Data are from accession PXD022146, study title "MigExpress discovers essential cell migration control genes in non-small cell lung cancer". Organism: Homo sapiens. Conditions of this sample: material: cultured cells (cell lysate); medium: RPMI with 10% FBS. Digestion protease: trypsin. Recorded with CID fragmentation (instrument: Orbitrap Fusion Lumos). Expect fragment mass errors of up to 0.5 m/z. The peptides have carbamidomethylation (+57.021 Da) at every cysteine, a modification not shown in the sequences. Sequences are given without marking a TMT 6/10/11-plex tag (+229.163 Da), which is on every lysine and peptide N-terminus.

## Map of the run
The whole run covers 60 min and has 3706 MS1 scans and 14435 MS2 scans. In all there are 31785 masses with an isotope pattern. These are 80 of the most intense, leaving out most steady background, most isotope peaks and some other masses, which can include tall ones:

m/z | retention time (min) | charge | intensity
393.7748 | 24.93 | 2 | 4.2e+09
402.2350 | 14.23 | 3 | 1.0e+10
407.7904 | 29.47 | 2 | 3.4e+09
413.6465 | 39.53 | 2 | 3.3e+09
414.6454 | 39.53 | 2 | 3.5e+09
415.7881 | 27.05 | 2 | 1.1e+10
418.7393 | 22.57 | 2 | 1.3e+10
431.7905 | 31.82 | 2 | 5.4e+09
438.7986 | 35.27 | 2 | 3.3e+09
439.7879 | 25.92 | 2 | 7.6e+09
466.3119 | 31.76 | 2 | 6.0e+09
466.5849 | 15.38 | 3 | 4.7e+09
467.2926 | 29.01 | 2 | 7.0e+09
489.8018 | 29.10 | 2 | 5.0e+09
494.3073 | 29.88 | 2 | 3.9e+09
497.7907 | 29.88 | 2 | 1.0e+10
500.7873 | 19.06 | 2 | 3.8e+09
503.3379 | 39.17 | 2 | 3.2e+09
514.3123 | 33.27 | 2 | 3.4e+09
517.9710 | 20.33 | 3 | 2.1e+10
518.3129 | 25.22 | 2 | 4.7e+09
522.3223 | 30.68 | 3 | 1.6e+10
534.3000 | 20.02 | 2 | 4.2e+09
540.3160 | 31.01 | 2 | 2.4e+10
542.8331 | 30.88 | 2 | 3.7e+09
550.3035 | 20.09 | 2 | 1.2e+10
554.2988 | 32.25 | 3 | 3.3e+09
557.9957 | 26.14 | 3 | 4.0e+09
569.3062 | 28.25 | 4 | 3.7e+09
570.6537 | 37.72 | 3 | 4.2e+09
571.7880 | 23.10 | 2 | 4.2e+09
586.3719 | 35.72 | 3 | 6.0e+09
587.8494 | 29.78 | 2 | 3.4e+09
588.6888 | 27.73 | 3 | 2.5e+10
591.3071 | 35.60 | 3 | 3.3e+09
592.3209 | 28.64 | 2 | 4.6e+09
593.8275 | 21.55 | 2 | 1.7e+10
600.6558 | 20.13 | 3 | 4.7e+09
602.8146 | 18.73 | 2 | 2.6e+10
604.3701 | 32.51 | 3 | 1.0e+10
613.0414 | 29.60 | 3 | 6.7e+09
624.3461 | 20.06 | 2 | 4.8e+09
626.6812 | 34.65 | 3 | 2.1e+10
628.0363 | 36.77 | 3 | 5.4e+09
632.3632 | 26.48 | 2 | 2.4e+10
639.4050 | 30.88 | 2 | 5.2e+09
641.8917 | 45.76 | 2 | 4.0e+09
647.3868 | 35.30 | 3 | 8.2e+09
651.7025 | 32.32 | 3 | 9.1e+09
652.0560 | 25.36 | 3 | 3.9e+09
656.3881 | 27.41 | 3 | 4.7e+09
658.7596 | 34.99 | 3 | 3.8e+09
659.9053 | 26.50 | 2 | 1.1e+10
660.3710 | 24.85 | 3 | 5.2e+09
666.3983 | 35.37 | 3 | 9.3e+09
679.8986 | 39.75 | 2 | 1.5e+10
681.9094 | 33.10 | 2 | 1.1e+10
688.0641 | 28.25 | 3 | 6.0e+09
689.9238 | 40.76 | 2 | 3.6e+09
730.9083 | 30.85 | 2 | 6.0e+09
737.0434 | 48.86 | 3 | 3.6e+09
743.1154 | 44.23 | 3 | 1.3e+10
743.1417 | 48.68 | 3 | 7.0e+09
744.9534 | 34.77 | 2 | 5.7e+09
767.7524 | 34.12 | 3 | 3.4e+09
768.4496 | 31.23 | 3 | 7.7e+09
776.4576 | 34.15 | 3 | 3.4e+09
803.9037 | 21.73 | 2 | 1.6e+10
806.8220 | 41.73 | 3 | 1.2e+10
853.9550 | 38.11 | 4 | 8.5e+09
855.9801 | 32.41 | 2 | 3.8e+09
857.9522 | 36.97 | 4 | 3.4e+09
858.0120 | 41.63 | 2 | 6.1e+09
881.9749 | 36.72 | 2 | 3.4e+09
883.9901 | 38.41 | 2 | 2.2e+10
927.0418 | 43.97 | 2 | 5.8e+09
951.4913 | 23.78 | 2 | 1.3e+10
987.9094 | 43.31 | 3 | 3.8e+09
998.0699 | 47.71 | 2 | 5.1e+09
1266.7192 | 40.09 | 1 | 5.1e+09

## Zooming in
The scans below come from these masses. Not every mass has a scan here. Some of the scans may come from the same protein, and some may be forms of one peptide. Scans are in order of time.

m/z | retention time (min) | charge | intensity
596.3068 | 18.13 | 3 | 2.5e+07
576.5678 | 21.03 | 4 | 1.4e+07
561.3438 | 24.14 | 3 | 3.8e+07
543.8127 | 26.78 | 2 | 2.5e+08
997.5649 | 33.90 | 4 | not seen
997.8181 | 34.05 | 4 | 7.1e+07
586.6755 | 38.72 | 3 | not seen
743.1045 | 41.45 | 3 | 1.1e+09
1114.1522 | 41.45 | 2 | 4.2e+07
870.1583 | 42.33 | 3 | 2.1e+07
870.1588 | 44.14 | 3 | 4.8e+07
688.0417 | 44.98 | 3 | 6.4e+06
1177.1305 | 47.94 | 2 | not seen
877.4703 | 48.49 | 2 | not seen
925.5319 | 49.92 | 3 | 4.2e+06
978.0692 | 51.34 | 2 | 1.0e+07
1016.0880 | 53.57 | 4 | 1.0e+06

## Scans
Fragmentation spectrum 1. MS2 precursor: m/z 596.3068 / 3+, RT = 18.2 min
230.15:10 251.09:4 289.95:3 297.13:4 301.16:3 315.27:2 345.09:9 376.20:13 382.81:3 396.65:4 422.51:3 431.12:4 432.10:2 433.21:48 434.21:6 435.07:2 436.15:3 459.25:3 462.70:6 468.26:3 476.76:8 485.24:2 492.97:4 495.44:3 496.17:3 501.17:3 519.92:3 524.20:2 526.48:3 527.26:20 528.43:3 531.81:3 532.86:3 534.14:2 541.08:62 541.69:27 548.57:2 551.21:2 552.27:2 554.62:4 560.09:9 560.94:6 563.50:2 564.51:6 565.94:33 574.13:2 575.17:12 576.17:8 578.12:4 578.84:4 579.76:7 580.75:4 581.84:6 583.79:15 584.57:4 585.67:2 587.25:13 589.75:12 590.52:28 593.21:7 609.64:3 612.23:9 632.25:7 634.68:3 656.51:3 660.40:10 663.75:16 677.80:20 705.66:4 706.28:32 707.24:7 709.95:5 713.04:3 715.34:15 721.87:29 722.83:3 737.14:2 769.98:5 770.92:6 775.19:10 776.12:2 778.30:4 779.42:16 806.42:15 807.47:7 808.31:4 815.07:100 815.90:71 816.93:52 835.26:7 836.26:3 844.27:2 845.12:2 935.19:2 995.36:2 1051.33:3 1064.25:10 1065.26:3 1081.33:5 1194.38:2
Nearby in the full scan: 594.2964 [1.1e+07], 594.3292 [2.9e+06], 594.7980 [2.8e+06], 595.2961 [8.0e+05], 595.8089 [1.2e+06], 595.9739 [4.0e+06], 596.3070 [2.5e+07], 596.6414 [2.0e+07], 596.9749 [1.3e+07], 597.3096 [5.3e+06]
Peptide call: DRQYCELCGK
Estimated confidence: firm
Source protein: Egl nine homolog 1 (EGLN1, Q9GZT9)
Labelled peaks: y1 376.20; y2 433.21; y3 593.21; y5 835.26; y6 995.36; y9^2 721.87; b1 345.09; b2 501.17; b5^2 476.76; b6 1081.33; b6^2 541.08; b7 1194.38; b8^2 677.80; y3-H2O 575.17; b3-NH3 612.23; b4-NH3 775.19; y4 or b9^2 706.28; parent-H2O^3 590.52; y2+i 434.21; b4-NH3+i 776.12; y5+i 836.26

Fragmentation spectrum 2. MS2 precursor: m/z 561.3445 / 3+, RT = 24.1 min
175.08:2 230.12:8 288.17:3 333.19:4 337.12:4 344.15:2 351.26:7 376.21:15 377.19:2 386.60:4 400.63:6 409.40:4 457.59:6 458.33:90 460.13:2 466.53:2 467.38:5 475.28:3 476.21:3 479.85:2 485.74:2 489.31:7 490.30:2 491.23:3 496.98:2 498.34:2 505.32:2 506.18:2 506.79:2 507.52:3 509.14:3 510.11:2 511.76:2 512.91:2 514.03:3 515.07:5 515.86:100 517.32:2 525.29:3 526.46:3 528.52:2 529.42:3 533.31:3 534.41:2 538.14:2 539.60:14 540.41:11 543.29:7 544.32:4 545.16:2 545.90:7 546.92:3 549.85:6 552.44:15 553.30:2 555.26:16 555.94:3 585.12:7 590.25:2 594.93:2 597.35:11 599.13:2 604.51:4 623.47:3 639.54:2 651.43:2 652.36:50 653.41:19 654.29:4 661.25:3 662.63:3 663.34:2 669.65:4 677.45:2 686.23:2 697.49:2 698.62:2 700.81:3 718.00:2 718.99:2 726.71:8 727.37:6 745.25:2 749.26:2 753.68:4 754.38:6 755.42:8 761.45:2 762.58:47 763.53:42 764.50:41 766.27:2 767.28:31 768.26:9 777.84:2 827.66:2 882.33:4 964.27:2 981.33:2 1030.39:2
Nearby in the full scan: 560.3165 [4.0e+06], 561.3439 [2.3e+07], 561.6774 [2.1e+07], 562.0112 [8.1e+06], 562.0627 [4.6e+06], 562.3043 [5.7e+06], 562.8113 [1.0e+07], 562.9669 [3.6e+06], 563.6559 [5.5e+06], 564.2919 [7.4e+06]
Peptide call: NKVDDYIK
Estimated confidence: firm
Source protein: NEDD8-conjugating enzyme UBE2F (UBE2F, Q969M7)
Labelled peaks: y1 376.21; y2 489.31; y3 652.36; y4 767.28; y5 882.33; y6^2 491.23; b1 344.15; b4^2 458.33; b5^2 515.86; b6^2 597.35; parent-H2O^3 555.26; y1+i 377.19; y2+i 490.30; y3+i 653.41; y4+i 768.26

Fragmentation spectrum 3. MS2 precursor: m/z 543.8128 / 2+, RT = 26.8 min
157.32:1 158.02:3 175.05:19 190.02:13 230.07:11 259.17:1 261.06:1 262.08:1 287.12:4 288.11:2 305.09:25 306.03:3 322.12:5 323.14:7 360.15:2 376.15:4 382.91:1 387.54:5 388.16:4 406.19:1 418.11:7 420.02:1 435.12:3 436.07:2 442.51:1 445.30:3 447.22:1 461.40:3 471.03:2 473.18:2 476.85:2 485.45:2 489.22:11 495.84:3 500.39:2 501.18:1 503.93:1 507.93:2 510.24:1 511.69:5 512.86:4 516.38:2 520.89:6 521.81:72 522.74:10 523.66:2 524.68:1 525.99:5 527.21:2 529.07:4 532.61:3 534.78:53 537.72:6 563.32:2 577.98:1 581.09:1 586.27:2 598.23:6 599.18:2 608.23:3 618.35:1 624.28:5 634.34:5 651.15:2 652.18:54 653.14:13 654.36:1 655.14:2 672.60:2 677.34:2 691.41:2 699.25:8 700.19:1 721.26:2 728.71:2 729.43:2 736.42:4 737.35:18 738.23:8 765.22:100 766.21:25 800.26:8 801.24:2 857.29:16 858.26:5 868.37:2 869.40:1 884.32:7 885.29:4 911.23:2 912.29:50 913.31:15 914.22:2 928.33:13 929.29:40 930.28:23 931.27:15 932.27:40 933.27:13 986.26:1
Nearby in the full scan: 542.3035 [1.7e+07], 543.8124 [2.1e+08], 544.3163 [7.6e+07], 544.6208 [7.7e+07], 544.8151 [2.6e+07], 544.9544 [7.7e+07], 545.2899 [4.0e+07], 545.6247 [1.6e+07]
Peptide call: GTTYIFR
Estimated confidence: firm
Source protein: Receptor-type tyrosine-protein phosphatase F (PTPRF, P10586)
Labelled peaks: y1 175.05; y2 322.12; y3 435.12; y4 598.23; y5 699.25; y6 800.26; b1 287.12; b2 388.16; b3 489.22; b4 652.18; b5 765.22; b6 912.29; y1-NH3 158.02; y2-NH3 305.09; y3-NH3 418.11; b3-H2O 471.03; b4-H2O 634.34; a2 360.15; a5 737.35; parent-H2O^2 534.78; y4+i 599.18; b4+i 653.14; y5+i 700.19; b5+i 766.21; y6+i 801.24; b6+i 913.31

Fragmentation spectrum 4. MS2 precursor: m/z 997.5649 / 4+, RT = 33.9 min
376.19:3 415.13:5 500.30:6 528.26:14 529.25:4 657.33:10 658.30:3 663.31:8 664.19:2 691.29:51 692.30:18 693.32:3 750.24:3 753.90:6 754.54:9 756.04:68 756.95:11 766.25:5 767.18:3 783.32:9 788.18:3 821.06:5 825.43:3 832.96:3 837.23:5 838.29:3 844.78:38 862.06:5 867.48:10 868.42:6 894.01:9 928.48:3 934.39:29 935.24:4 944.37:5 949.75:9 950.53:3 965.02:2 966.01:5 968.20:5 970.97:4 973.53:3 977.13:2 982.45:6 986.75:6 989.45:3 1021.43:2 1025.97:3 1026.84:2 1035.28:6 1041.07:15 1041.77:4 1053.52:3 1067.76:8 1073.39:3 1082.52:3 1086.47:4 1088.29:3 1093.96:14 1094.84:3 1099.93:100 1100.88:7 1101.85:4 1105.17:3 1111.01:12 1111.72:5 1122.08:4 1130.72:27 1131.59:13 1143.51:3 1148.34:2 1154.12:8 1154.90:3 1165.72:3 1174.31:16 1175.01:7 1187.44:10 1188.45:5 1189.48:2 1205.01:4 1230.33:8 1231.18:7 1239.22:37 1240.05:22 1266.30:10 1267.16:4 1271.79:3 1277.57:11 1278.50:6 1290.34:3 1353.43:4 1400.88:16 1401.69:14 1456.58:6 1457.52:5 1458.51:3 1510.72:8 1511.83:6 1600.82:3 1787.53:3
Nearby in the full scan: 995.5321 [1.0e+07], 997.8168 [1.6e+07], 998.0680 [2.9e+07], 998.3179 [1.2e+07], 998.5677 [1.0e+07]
Peptide call: ANLYPPSNTPGDALSPGGGLRPN(deam)GQTKPLPALK
Estimated confidence: firm
Source protein: Egl nine homolog 1 (EGLN1, Q9GZT9)
Labelled peaks: y1 376.19; y4 657.33; y6 867.48; y10^2 756.04; y16^2 1053.52; y18^2 1130.72; y19^2 1174.31; y19^3 783.32; y21^2 1266.30; y21^3 844.78; y24^2 1400.88; y24^3 934.39; y29^3 1099.93; y30^3 1154.12; b2 415.13; b3 528.26; b4 691.29; b8 1086.47; b9 1187.44; b12 1456.58; b23^2 1239.22; b27^3 1041.07; b29^3 1111.01; b19-H2O^2 989.45; a3 500.30; b3+i 529.25; y4+i 658.30; b4+i 692.30; b9+i 1188.45; b12+i 1457.52

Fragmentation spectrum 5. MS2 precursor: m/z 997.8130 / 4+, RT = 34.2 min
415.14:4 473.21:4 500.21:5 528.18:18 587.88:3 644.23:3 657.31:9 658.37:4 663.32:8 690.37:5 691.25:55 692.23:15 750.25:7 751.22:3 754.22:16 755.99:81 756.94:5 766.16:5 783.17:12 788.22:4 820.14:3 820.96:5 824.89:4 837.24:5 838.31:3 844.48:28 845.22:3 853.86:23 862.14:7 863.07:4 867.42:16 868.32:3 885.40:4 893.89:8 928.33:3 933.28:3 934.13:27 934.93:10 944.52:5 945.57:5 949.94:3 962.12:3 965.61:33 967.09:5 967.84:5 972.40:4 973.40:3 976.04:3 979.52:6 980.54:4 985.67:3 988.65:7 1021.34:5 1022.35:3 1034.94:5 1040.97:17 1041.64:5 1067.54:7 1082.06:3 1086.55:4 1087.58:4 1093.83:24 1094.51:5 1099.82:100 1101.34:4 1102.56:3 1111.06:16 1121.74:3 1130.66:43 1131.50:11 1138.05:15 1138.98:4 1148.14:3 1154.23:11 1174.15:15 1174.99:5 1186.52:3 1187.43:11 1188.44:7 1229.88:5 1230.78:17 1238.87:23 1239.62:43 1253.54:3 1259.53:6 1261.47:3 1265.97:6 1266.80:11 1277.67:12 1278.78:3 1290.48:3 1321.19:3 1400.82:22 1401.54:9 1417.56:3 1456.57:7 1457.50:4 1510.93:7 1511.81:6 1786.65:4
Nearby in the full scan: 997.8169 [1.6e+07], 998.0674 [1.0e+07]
Peptide call: ANLYPPSNTPGDALSPGGGLRPN(deam)GQTKPLPALK selected as M+1
Estimated confidence: good
Source protein: Egl nine homolog 1 (EGLN1, Q9GZT9)
Labelled peaks: y4 657.31; y6 867.42; y10 1510.93; y10^2 755.99; y17^2 1082.06; y18^2 1130.66; y18^3 754.22; y19^2 1174.15; y19^3 783.17; y20^2 1230.78; y21^3 844.48; y24^2 1400.82; y24^3 934.13; y29^3 1099.82; y30^3 1154.23; b2 415.14; b3 528.18; b4 691.25; b5 788.22; b6 885.40; b7 972.40; b8 1086.55; b9 1187.43; b12 1456.57; b23^2 1239.62; b27^3 1040.97; b29^3 1111.06; a3 500.21; y29-H2O^3 or y29-NH3^3 1093.83; y4+i 658.37; b4+i 692.23; b9+i 1188.44; b12+i 1457.50; y10+i 1511.81

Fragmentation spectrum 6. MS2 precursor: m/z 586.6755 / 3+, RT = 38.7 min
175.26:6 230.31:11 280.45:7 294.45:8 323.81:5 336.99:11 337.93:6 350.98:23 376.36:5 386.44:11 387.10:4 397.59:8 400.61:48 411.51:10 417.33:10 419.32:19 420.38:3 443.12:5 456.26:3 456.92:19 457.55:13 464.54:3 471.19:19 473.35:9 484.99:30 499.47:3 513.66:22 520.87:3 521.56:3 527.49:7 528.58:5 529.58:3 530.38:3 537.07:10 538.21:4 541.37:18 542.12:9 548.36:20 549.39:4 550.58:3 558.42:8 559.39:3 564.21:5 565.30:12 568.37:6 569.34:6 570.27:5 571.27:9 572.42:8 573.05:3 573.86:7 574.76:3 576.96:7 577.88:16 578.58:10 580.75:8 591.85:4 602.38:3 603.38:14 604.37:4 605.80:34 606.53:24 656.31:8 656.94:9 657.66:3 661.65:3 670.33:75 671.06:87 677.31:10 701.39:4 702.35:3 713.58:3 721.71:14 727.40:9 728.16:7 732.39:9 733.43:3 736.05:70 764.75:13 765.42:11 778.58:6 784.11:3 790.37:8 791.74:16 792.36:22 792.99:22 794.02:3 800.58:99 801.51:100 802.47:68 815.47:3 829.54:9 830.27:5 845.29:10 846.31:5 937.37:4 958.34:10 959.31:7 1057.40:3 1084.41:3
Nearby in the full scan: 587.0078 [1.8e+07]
Peptide call: SKFFIEEMIR
Estimated confidence: firm
Source protein: UDP-glucose 4-epimerase (GALE, Q14376)
Labelled peaks: y1 175.26; y3 419.32; y4 548.36; y5 677.31; y6 790.37; y7 937.37; y8 1084.41; y9^2 721.71; b3^2 411.51; b4^2 484.99; b5^2 541.37; b6^2 605.80; b7^2 670.33; b8^2 736.05; b9^2 792.36; y3+i 420.38; y4+i 549.39

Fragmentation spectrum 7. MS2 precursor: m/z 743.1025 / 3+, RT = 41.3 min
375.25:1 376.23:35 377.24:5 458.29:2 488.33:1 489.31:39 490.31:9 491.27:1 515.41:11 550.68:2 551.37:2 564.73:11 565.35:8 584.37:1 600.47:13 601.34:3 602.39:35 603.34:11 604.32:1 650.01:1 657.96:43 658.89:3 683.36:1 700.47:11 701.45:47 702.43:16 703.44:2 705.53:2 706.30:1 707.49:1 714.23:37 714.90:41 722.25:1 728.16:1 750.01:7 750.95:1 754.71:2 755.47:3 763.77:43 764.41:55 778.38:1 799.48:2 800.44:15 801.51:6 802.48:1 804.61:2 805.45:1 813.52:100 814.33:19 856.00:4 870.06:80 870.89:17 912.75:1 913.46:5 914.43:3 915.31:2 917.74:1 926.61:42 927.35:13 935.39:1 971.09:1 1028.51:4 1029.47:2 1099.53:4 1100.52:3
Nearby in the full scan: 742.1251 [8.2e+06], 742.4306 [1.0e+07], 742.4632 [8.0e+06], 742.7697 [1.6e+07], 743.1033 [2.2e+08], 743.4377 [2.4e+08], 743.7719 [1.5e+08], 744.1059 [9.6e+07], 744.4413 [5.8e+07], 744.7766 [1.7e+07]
Peptide call: GTMTTGHNVADLVVILK
Estimated confidence: firm
Source protein: Interleukin enhancer-binding factor 2 (ILF2, Q12905)
Labelled peaks: y1 376.23; y2 489.31; y3 602.39; y4 701.45; y5 800.44; y7 1028.51; y8 1099.53; b8 1029.47; b8^2 515.41; b9^2 564.73; b10^2 600.47; b11^2 657.96; b12^2 714.23; b13^2 763.77; b14^2 813.52; b15^2 870.06; b16^2 926.61; y1+i 377.24; y2+i 490.31; y3+i 603.34; y4+i 702.43; y5+i 801.51; y8+i 1100.52

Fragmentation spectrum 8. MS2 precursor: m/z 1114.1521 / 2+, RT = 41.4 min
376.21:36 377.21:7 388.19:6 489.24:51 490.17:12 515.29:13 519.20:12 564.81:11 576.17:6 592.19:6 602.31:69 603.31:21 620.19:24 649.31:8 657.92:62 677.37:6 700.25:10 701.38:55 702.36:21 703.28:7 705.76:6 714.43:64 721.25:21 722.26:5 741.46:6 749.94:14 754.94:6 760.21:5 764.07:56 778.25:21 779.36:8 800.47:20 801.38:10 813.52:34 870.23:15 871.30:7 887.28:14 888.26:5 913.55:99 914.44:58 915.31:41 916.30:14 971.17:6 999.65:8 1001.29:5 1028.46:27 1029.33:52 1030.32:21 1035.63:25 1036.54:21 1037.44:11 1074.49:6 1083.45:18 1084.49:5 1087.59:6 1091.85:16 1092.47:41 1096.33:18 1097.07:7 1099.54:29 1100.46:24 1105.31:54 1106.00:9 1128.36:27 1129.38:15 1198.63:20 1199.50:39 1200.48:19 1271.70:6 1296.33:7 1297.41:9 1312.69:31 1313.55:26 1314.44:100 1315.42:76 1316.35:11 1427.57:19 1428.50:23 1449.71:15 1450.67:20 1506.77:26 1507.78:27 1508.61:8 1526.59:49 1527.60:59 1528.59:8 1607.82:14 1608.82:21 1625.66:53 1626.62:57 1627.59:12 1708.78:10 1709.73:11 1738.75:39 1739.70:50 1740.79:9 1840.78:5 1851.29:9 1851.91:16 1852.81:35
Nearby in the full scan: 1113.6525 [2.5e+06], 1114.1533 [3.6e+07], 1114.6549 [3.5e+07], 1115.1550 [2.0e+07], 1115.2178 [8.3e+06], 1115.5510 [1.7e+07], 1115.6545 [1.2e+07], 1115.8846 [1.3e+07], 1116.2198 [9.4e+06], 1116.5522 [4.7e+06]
Same neutral mass as scan 7, at another charge and at about the same time. Shared peaks include scan 7's b14^2, y1, y2, y3, y4, y5, y7 and y8.
Peptide call: GTMTTGHNVADLVVILK
Estimated confidence: firm
Source protein: Interleukin enhancer-binding factor 2 (ILF2, Q12905)
Labelled peaks: y1 376.21; y2 489.24; y3 602.31; y4 701.38; y5 800.47; y6 913.55; y7 1028.46; y8 1099.54; y9 1198.63; y10 1312.69; y11 1449.71; y12 1506.77; y13 1607.82; y14 1708.78; y16^2 971.17; b2 388.19; b3 519.20; b4 620.19; b5 721.25; b6 778.25; b8 1029.33; b8^2 515.29; b9 1128.36; b9^2 564.81; b10 1199.50; b11 1314.44; b11^2 657.92; b12 1427.57; b12^2 714.43; b13 1526.59; b14 1625.66; b14^2 813.52; b15 1738.75; b16 1851.91; b6-H2O 760.21; b11-H2O 1296.33; b11-NH3 1297.41; a4 592.19; a7 887.28; a8 1001.29; parent-H2O^2 1105.31; y1+i 377.21; y2+i 490.17; y3+i 603.31; y4+i 702.36; b5+i 722.26; b6+i 779.36; y5+i 801.38; y6+i 914.44; b8+i 1030.32; y8+i 1100.46; b9+i 1129.38; b10+i 1200.48; y10+i 1313.55; b11+i 1315.42; y12+i 1507.78; b14+i 1626.62; y14+i 1709.73; b15+i 1739.70

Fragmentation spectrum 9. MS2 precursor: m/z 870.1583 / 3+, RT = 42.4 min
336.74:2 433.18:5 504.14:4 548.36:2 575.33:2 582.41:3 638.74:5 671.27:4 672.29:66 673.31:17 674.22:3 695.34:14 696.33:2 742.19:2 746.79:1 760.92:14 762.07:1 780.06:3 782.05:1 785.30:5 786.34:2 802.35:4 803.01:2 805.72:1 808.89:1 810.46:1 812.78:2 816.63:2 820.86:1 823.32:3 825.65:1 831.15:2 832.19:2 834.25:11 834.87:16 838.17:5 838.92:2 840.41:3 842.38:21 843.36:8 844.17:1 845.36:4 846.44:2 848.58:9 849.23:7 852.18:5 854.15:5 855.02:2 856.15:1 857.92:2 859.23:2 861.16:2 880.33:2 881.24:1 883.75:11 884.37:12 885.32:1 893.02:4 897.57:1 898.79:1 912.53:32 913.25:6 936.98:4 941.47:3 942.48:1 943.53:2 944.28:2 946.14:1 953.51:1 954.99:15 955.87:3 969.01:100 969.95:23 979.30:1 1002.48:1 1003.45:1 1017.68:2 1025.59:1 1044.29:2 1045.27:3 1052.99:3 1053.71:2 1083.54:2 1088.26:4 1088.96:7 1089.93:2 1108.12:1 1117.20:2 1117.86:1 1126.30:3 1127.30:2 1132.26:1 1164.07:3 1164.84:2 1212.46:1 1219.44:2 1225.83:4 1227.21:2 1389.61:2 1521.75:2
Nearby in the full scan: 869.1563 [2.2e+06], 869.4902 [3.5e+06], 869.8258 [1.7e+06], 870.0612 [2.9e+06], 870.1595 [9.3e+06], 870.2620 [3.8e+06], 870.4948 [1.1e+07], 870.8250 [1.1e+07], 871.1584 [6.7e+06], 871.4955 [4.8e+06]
Peptide call: SKAECEILMM(ox)VGLPAAGK
Estimated confidence: good
Source protein: Heterogeneous nuclear ribonucleoprotein U-like protein 1 (HNRNPUL1, Q9BUJ2)
Labelled peaks: y2 433.18; y3 504.14; y5 672.29; y5^2 336.74; y6 785.30; y7 842.38; y8 941.47; y10 1219.44; b7^2 638.74; b8 1389.61; b8^2 695.34; b9^2 760.92; b10^2 834.87; b11^2 884.37; b12^2 912.53; b13^2 969.01; b15^2 1052.99; y5+i 673.31; y6+i 786.34; y7+i 843.36; y8+i 942.48

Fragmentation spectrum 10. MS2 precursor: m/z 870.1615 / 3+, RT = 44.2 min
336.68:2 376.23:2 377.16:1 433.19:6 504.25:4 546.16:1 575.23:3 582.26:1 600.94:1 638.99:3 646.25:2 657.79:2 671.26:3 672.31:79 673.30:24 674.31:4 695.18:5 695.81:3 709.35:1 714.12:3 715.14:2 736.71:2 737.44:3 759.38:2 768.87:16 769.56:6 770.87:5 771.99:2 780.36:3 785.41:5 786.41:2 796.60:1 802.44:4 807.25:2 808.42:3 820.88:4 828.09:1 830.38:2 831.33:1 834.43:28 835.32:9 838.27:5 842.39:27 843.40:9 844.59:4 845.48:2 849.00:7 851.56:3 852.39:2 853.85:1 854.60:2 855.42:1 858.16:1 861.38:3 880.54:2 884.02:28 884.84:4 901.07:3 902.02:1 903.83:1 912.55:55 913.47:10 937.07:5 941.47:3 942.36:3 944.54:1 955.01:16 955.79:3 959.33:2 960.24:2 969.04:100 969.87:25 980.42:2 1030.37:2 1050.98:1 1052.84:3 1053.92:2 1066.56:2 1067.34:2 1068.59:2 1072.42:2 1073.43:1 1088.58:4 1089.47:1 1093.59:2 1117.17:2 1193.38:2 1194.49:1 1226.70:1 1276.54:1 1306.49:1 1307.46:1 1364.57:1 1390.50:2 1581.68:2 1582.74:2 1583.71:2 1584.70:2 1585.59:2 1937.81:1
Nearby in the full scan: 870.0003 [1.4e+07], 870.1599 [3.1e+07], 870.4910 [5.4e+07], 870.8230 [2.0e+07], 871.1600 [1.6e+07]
Same precursor as scan 9, but 2 min later. A modification may sit on another residue here, which would move the fragments between the two sites. Recurring here: that scan's b13^2, b15^2, y2, y3, y5, y6, y7 and y8.
Peptide call: SKAECEILM(ox)MVGLPAAGK
Estimated confidence: good
Source protein: Heterogeneous nuclear ribonucleoprotein U-like protein 1 (HNRNPUL1, Q9BUJ2)
Labelled peaks: y2 433.19; y3 504.25; y4 575.23; y5 672.31; y6 785.41; y7 842.39; y8 941.47; y9 1072.42; b7^2 638.99; b9^2 768.87; b10^2 834.43; b11^2 884.02; b12^2 912.55; b13^2 969.04; b15^2 1052.84; b16^2 1088.58; b17^2 1117.17; y5+i 673.30; y6+i 786.41; y7+i 843.40; y9+i 1073.43

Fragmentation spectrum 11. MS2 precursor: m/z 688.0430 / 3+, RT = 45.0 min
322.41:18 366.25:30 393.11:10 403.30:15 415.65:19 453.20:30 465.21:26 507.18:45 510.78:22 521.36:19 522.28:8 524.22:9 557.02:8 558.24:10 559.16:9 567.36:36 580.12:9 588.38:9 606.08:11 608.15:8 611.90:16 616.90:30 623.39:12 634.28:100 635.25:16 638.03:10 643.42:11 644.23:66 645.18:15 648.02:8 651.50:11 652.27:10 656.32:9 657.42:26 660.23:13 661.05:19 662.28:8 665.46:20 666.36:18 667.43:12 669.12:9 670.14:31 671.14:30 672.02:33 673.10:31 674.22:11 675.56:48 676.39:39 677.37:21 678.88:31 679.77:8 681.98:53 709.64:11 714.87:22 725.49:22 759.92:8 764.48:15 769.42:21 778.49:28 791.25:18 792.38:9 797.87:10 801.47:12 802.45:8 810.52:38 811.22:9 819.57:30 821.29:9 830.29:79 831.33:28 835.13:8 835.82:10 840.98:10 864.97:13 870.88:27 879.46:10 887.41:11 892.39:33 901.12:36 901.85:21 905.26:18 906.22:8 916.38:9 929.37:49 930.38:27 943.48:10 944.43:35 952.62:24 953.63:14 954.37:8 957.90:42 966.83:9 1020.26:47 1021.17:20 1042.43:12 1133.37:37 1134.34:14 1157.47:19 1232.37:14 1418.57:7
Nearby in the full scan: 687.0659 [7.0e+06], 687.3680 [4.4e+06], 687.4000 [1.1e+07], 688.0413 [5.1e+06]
Peptide call: AGYLPVVIDNFHNAFR
Estimated confidence: firm
Source protein: UDP-glucose 4-epimerase (GALE, Q14376)
Labelled peaks: y3 393.11; y4 507.18; y5 644.23; y6 791.25; y7 905.26; y7^2 453.20; y8 1020.26; y8^2 510.78; y9 1133.37; y9^2 567.36; y10 1232.37; y10^2 616.90; y12^2 714.87; b4 634.28; b5^2 366.25; b6 830.29; b7 929.37; b8 1042.43; b9 1157.47; b11 1418.57; b12^2 778.49; b13^2 835.82; b14^2 870.88; b15^2 944.43; b12-H2O^2 769.42; parent-H2O^3 681.98; b4+i 635.25; y5+i 645.18; y6+i 792.38; b6+i 831.33; y7+i 906.22; b7+i 930.38; y8+i 1021.17; y9+i 1134.34

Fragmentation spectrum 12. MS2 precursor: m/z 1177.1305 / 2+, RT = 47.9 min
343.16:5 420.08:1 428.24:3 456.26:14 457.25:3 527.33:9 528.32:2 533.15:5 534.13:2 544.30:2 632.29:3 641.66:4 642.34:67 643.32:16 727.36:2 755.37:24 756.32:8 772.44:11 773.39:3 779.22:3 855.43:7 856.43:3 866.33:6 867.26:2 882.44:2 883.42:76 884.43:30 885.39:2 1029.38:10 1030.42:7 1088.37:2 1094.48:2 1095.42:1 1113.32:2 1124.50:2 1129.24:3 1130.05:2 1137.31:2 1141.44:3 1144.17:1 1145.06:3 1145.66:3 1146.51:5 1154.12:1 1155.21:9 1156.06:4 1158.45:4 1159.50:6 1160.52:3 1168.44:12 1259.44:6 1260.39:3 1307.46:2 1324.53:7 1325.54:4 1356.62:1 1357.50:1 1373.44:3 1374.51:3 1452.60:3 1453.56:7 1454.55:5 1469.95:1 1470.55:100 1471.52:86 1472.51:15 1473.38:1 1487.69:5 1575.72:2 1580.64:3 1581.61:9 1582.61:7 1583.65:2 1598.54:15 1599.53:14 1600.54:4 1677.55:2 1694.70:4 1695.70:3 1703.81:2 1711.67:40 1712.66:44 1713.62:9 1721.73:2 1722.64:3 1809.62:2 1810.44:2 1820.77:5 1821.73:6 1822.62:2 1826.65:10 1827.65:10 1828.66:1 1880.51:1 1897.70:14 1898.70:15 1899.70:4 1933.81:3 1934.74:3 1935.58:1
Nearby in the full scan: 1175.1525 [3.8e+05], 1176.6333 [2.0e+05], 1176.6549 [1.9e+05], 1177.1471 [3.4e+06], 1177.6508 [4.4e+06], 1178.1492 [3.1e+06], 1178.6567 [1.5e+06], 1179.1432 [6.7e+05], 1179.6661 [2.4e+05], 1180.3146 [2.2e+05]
Peptide call: LIADLQPNTEYSFVLMNR
Estimated confidence: firm
Source protein: Receptor-type tyrosine-protein phosphatase F (PTPRF, P10586)
Labelled peaks: y3 420.08; y4 533.15; y5 632.29; y6 779.22; y8 1029.38; y9 1158.45; y10 1259.44; y11 1373.44; y12 1470.55; y13 1598.54; y14 1711.67; y15 1826.65; y16 1897.70; b1 343.16; b2 456.26; b3 527.33; b4 642.34; b5 755.37; b6 883.42; b8 1094.48; b10 1324.53; b11 1487.69; b13 1721.73; b14 1820.77; b15 1933.81; y9-NH3 1141.44; y12-H2O 1452.60; y12-NH3 1453.56; y13-H2O 1580.64; y13-NH3 1581.61; y14-NH3 1694.70; y15-NH3 1809.62; a2 428.24; a6 855.43; b2+i 457.25; b3+i 528.32; y4+i 534.13; b4+i 643.32; b5+i 756.32; b6+i 884.43; y8+i 1030.42; b8+i 1095.42; y10+i 1260.39; b10+i 1325.54; y11+i 1374.51; y12-NH3+i 1454.55; y12+i 1471.52; y13-NH3+i 1582.61; y13+i 1599.53; y14-NH3+i 1695.70; y14+i 1712.66; y15-NH3+i 1810.44; b14+i 1821.73; y15+i 1827.65; y16+i 1898.70; b15+i 1934.74

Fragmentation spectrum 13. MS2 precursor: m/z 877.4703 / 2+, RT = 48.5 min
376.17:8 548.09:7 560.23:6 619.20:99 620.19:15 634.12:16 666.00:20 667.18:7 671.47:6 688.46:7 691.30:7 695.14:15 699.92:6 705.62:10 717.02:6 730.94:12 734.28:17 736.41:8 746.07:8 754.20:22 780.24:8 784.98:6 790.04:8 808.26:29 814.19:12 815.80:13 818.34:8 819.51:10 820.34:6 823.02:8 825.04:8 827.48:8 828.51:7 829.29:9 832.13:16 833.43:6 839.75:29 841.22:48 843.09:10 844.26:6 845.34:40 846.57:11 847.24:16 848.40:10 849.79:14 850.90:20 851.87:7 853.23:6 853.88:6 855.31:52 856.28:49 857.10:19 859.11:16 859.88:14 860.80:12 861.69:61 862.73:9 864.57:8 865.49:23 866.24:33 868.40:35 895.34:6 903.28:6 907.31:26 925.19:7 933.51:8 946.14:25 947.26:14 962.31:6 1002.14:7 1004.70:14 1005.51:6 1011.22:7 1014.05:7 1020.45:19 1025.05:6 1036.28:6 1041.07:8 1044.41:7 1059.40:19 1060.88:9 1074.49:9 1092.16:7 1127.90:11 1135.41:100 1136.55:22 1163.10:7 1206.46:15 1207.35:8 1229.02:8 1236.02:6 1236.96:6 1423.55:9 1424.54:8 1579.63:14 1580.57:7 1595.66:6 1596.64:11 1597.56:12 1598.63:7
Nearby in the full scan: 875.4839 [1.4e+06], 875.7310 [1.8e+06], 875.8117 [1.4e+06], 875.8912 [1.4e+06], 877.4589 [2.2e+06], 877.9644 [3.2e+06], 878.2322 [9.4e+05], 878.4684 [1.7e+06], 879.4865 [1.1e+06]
Peptide call: TGCFIVIDAMLER
Estimated confidence: firm
Source protein: Receptor-type tyrosine-protein phosphatase F (PTPRF, P10586) (or a close relative)
Labelled peaks: y5 619.20; y6 734.28; y7 847.24; y9 1059.40; y12 1423.55; b4 695.14; b5 808.26; b6 907.31; b7 1020.45; b8 1135.41; b12 1579.63; y7-H2O 829.29; a5 780.24; y10 or b9 1206.46; parent-H2O^2 868.40; y5+i 620.19; y7+i 848.40; b8+i 1136.55; y12+i 1424.54; b12+i 1580.57

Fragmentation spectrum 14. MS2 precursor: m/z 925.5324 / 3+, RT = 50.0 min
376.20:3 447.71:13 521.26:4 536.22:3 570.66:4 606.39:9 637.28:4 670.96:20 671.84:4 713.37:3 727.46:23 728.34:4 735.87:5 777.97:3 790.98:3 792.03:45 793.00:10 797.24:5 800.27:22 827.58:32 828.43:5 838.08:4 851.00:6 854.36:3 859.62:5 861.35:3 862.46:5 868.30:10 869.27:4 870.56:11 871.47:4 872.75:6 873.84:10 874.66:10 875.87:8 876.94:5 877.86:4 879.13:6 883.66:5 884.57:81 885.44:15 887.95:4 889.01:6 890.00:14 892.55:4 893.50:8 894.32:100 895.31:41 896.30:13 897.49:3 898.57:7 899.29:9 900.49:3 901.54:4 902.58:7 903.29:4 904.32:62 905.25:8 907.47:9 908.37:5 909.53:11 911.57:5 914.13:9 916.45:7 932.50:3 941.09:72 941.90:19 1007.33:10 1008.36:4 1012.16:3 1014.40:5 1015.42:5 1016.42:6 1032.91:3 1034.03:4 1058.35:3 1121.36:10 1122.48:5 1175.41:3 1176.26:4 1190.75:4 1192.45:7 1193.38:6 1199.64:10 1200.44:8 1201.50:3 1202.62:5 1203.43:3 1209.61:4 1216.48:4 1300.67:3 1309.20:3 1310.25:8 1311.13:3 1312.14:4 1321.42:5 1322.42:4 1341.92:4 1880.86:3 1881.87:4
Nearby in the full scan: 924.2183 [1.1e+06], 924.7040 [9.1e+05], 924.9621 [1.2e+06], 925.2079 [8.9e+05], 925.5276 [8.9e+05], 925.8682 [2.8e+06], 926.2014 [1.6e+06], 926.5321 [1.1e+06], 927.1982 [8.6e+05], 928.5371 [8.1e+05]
Peptide call: LLVKEVAELEANLPCTCK
Estimated confidence: firm
Source protein: NEDD8-conjugating enzyme UBE2F (UBE2F, Q969M7)
Labelled peaks: y1 376.20; y2 536.22; y3 637.28; y4 797.24; y5 894.32; y6 1007.33; y7 1121.36; y8 1192.45; y9 1321.42; y17^2 1216.48; b7^2 606.39; b8^2 670.96; b9^2 727.46; b10^2 792.03; b11^2 827.58; b12^2 884.57; b13 1880.86; b13^2 941.09; y8-NH3 1175.41; y5^2 or b4-H2O^2 447.71; y5+i 895.31; y6+i 1008.36; y7+i 1122.48; y8+i 1193.38; y9+i 1322.42; b13+i 1881.87

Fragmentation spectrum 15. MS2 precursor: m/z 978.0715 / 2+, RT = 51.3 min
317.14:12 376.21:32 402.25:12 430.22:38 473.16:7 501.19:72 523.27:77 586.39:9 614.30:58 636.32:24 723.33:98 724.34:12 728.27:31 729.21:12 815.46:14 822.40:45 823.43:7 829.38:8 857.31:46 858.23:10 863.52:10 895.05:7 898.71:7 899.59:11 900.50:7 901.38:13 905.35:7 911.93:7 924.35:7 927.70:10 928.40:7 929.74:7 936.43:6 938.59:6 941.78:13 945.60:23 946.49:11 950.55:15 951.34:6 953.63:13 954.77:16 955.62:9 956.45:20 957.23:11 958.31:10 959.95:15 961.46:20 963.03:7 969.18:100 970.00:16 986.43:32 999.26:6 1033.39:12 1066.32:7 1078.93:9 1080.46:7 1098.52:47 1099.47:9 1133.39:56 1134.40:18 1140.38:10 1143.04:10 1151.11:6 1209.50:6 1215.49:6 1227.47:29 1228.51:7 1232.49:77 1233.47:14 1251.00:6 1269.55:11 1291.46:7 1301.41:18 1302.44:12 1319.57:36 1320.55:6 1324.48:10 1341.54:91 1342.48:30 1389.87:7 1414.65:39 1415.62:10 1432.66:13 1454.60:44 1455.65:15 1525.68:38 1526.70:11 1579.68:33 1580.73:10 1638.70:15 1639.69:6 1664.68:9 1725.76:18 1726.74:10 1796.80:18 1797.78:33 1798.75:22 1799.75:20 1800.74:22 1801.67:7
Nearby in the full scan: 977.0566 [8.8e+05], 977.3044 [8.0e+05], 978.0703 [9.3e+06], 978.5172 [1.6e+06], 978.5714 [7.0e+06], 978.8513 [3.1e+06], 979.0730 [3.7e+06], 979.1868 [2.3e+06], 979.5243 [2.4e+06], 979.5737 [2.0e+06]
Peptide call: SLAINEEFVSIFK
Estimated confidence: firm
Source protein: Conserved oligomeric Golgi complex subunit 6 (COG6, Q9Y2V7)
Labelled peaks: y1 376.21; y2 523.27; y3 636.32; y4 723.33; y5 822.40; y7 1098.52; y8 1227.47; y9 1341.54; y10 1454.60; y11 1525.68; y12 1638.70; b1 317.14; b2 430.22; b3 501.19; b4 614.30; b5 728.27; b6 857.31; b7 986.43; b8 1133.39; b9 1232.49; b10 1319.57; b11 1432.66; b12 1579.68; y7-H2O 1080.46; y8-H2O 1209.50; b9-NH3 1215.49; b11-H2O 1414.65; a2 402.25; a3 473.16; a6 829.38; parent-H2O^2 969.18; y4+i 724.34; b5+i 729.21; y5+i 823.43; b6+i 858.23; y7+i 1099.47; b8+i 1134.40; y8+i 1228.51; b9+i 1233.47; b10+i 1320.55; y9+i 1342.48; y10+i 1455.65; y11+i 1526.70; b12+i 1580.73; y12+i 1639.69

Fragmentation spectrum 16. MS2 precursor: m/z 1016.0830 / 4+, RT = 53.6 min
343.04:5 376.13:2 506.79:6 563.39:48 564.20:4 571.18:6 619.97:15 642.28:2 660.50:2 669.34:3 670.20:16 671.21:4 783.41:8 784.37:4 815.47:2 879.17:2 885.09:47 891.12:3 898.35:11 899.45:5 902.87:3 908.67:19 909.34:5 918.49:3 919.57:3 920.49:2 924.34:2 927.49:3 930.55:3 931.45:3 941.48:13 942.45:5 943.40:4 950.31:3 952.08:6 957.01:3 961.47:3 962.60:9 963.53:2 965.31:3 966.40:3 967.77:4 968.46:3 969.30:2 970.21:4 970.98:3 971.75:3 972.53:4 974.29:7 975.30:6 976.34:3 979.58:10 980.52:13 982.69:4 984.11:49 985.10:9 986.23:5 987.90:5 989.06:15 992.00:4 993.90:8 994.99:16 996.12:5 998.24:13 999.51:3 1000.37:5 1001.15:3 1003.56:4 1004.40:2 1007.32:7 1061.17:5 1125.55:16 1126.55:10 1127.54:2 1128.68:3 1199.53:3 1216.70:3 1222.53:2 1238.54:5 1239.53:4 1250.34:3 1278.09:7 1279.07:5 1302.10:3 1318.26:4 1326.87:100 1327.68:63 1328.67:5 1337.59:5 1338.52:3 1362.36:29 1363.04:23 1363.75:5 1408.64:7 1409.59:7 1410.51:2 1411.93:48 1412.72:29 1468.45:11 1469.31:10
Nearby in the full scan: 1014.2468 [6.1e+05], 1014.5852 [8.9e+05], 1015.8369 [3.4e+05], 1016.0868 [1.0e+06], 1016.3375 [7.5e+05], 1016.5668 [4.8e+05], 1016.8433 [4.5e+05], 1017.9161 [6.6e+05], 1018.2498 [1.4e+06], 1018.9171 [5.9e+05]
Peptide call: INNVIDNLIVAPGTFEVQIEEVRQVGSYKK selected as M+1
Estimated confidence: fair
Source protein: Interleukin enhancer-binding factor 2 (ILF2, Q12905), if the peptide is right
Labelled peaks: y1 376.13; y18^2 1278.09; y19^2 1326.87; y19^3 885.09; y20^2 1362.36; y20^3 908.67; y21^2 1411.93; y21^3 941.48; y22^2 1468.45; b1 343.04; b3 571.18; b4 670.20; b5 783.41; b6 898.35; b8^2 563.39; b9 1238.54; b9^2 619.97; b10 1337.59; b11 1408.64; b8 or y15^2 1125.55; b4+i 671.21; b5+i 784.37; b6+i 899.45; b9+i 1239.53; b10+i 1338.52; b11+i 1409.59

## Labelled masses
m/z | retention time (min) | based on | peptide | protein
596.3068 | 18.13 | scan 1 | DRQYCELCGK | EGLN1
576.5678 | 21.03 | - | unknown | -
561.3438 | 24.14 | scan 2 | NKVDDYIK | UBE2F
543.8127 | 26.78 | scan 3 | GTTYIFR | PTPRF
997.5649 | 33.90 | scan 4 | ANLYPPSNTPGDALSPGGGLRPN(deam)GQTKPLPALK | EGLN1
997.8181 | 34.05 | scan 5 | ANLYPPSNTPGDALSPGGGLRPN(deam)GQTKPLPALK selected as M+1 | EGLN1
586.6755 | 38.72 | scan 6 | SKFFIEEMIR | GALE
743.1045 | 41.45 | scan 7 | GTMTTGHNVADLVVILK | ILF2
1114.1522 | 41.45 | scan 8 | GTMTTGHNVADLVVILK | ILF2
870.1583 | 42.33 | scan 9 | SKAECEILMM(ox)VGLPAAGK | HNRNPUL1
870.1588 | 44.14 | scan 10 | SKAECEILM(ox)MVGLPAAGK | HNRNPUL1
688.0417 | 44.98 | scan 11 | AGYLPVVIDNFHNAFR | GALE
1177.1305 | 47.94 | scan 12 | LIADLQPNTEYSFVLMNR | PTPRF
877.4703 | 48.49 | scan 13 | TGCFIVIDAMLER | PTPRF (or a close relative)
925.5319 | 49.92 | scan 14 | LLVKEVAELEANLPCTCK | UBE2F
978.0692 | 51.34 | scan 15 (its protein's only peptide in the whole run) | SLAINEEFVSIFK | COG6 (rests on one peptide)
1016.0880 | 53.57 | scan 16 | INNVIDNLIVAPGTFEVQIEEVRQVGSYKK selected as M+1 (uncertain) | ILF2, if the peptide is right

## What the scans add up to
- Scans 1, 4 and 5: 2 peptides of Egl nine homolog 1 (EGLN1, Q9GZT9). These scans cover residues 17-26 and 160-192 of its 426 residues.
- Scans 2 and 14: 2 peptides of NEDD8-conjugating enzyme UBE2F (UBE2F, Q969M7). These scans cover residues 36-53 and 174-181 of its 185 residues.
- Scans 3, 12 and 13: 3 peptides of Receptor-type tyrosine-protein phosphatase F (PTPRF, P10586). These scans cover residues 885-891, 1063-1080 and 1555-1567 of its 1907 residues. 1 of the peptides could also come from a close relative.
- Scans 6 and 11: 2 peptides of UDP-glucose 4-epimerase (GALE, Q14376). These scans cover residues 25-40 and 160-169 of its 348 residues.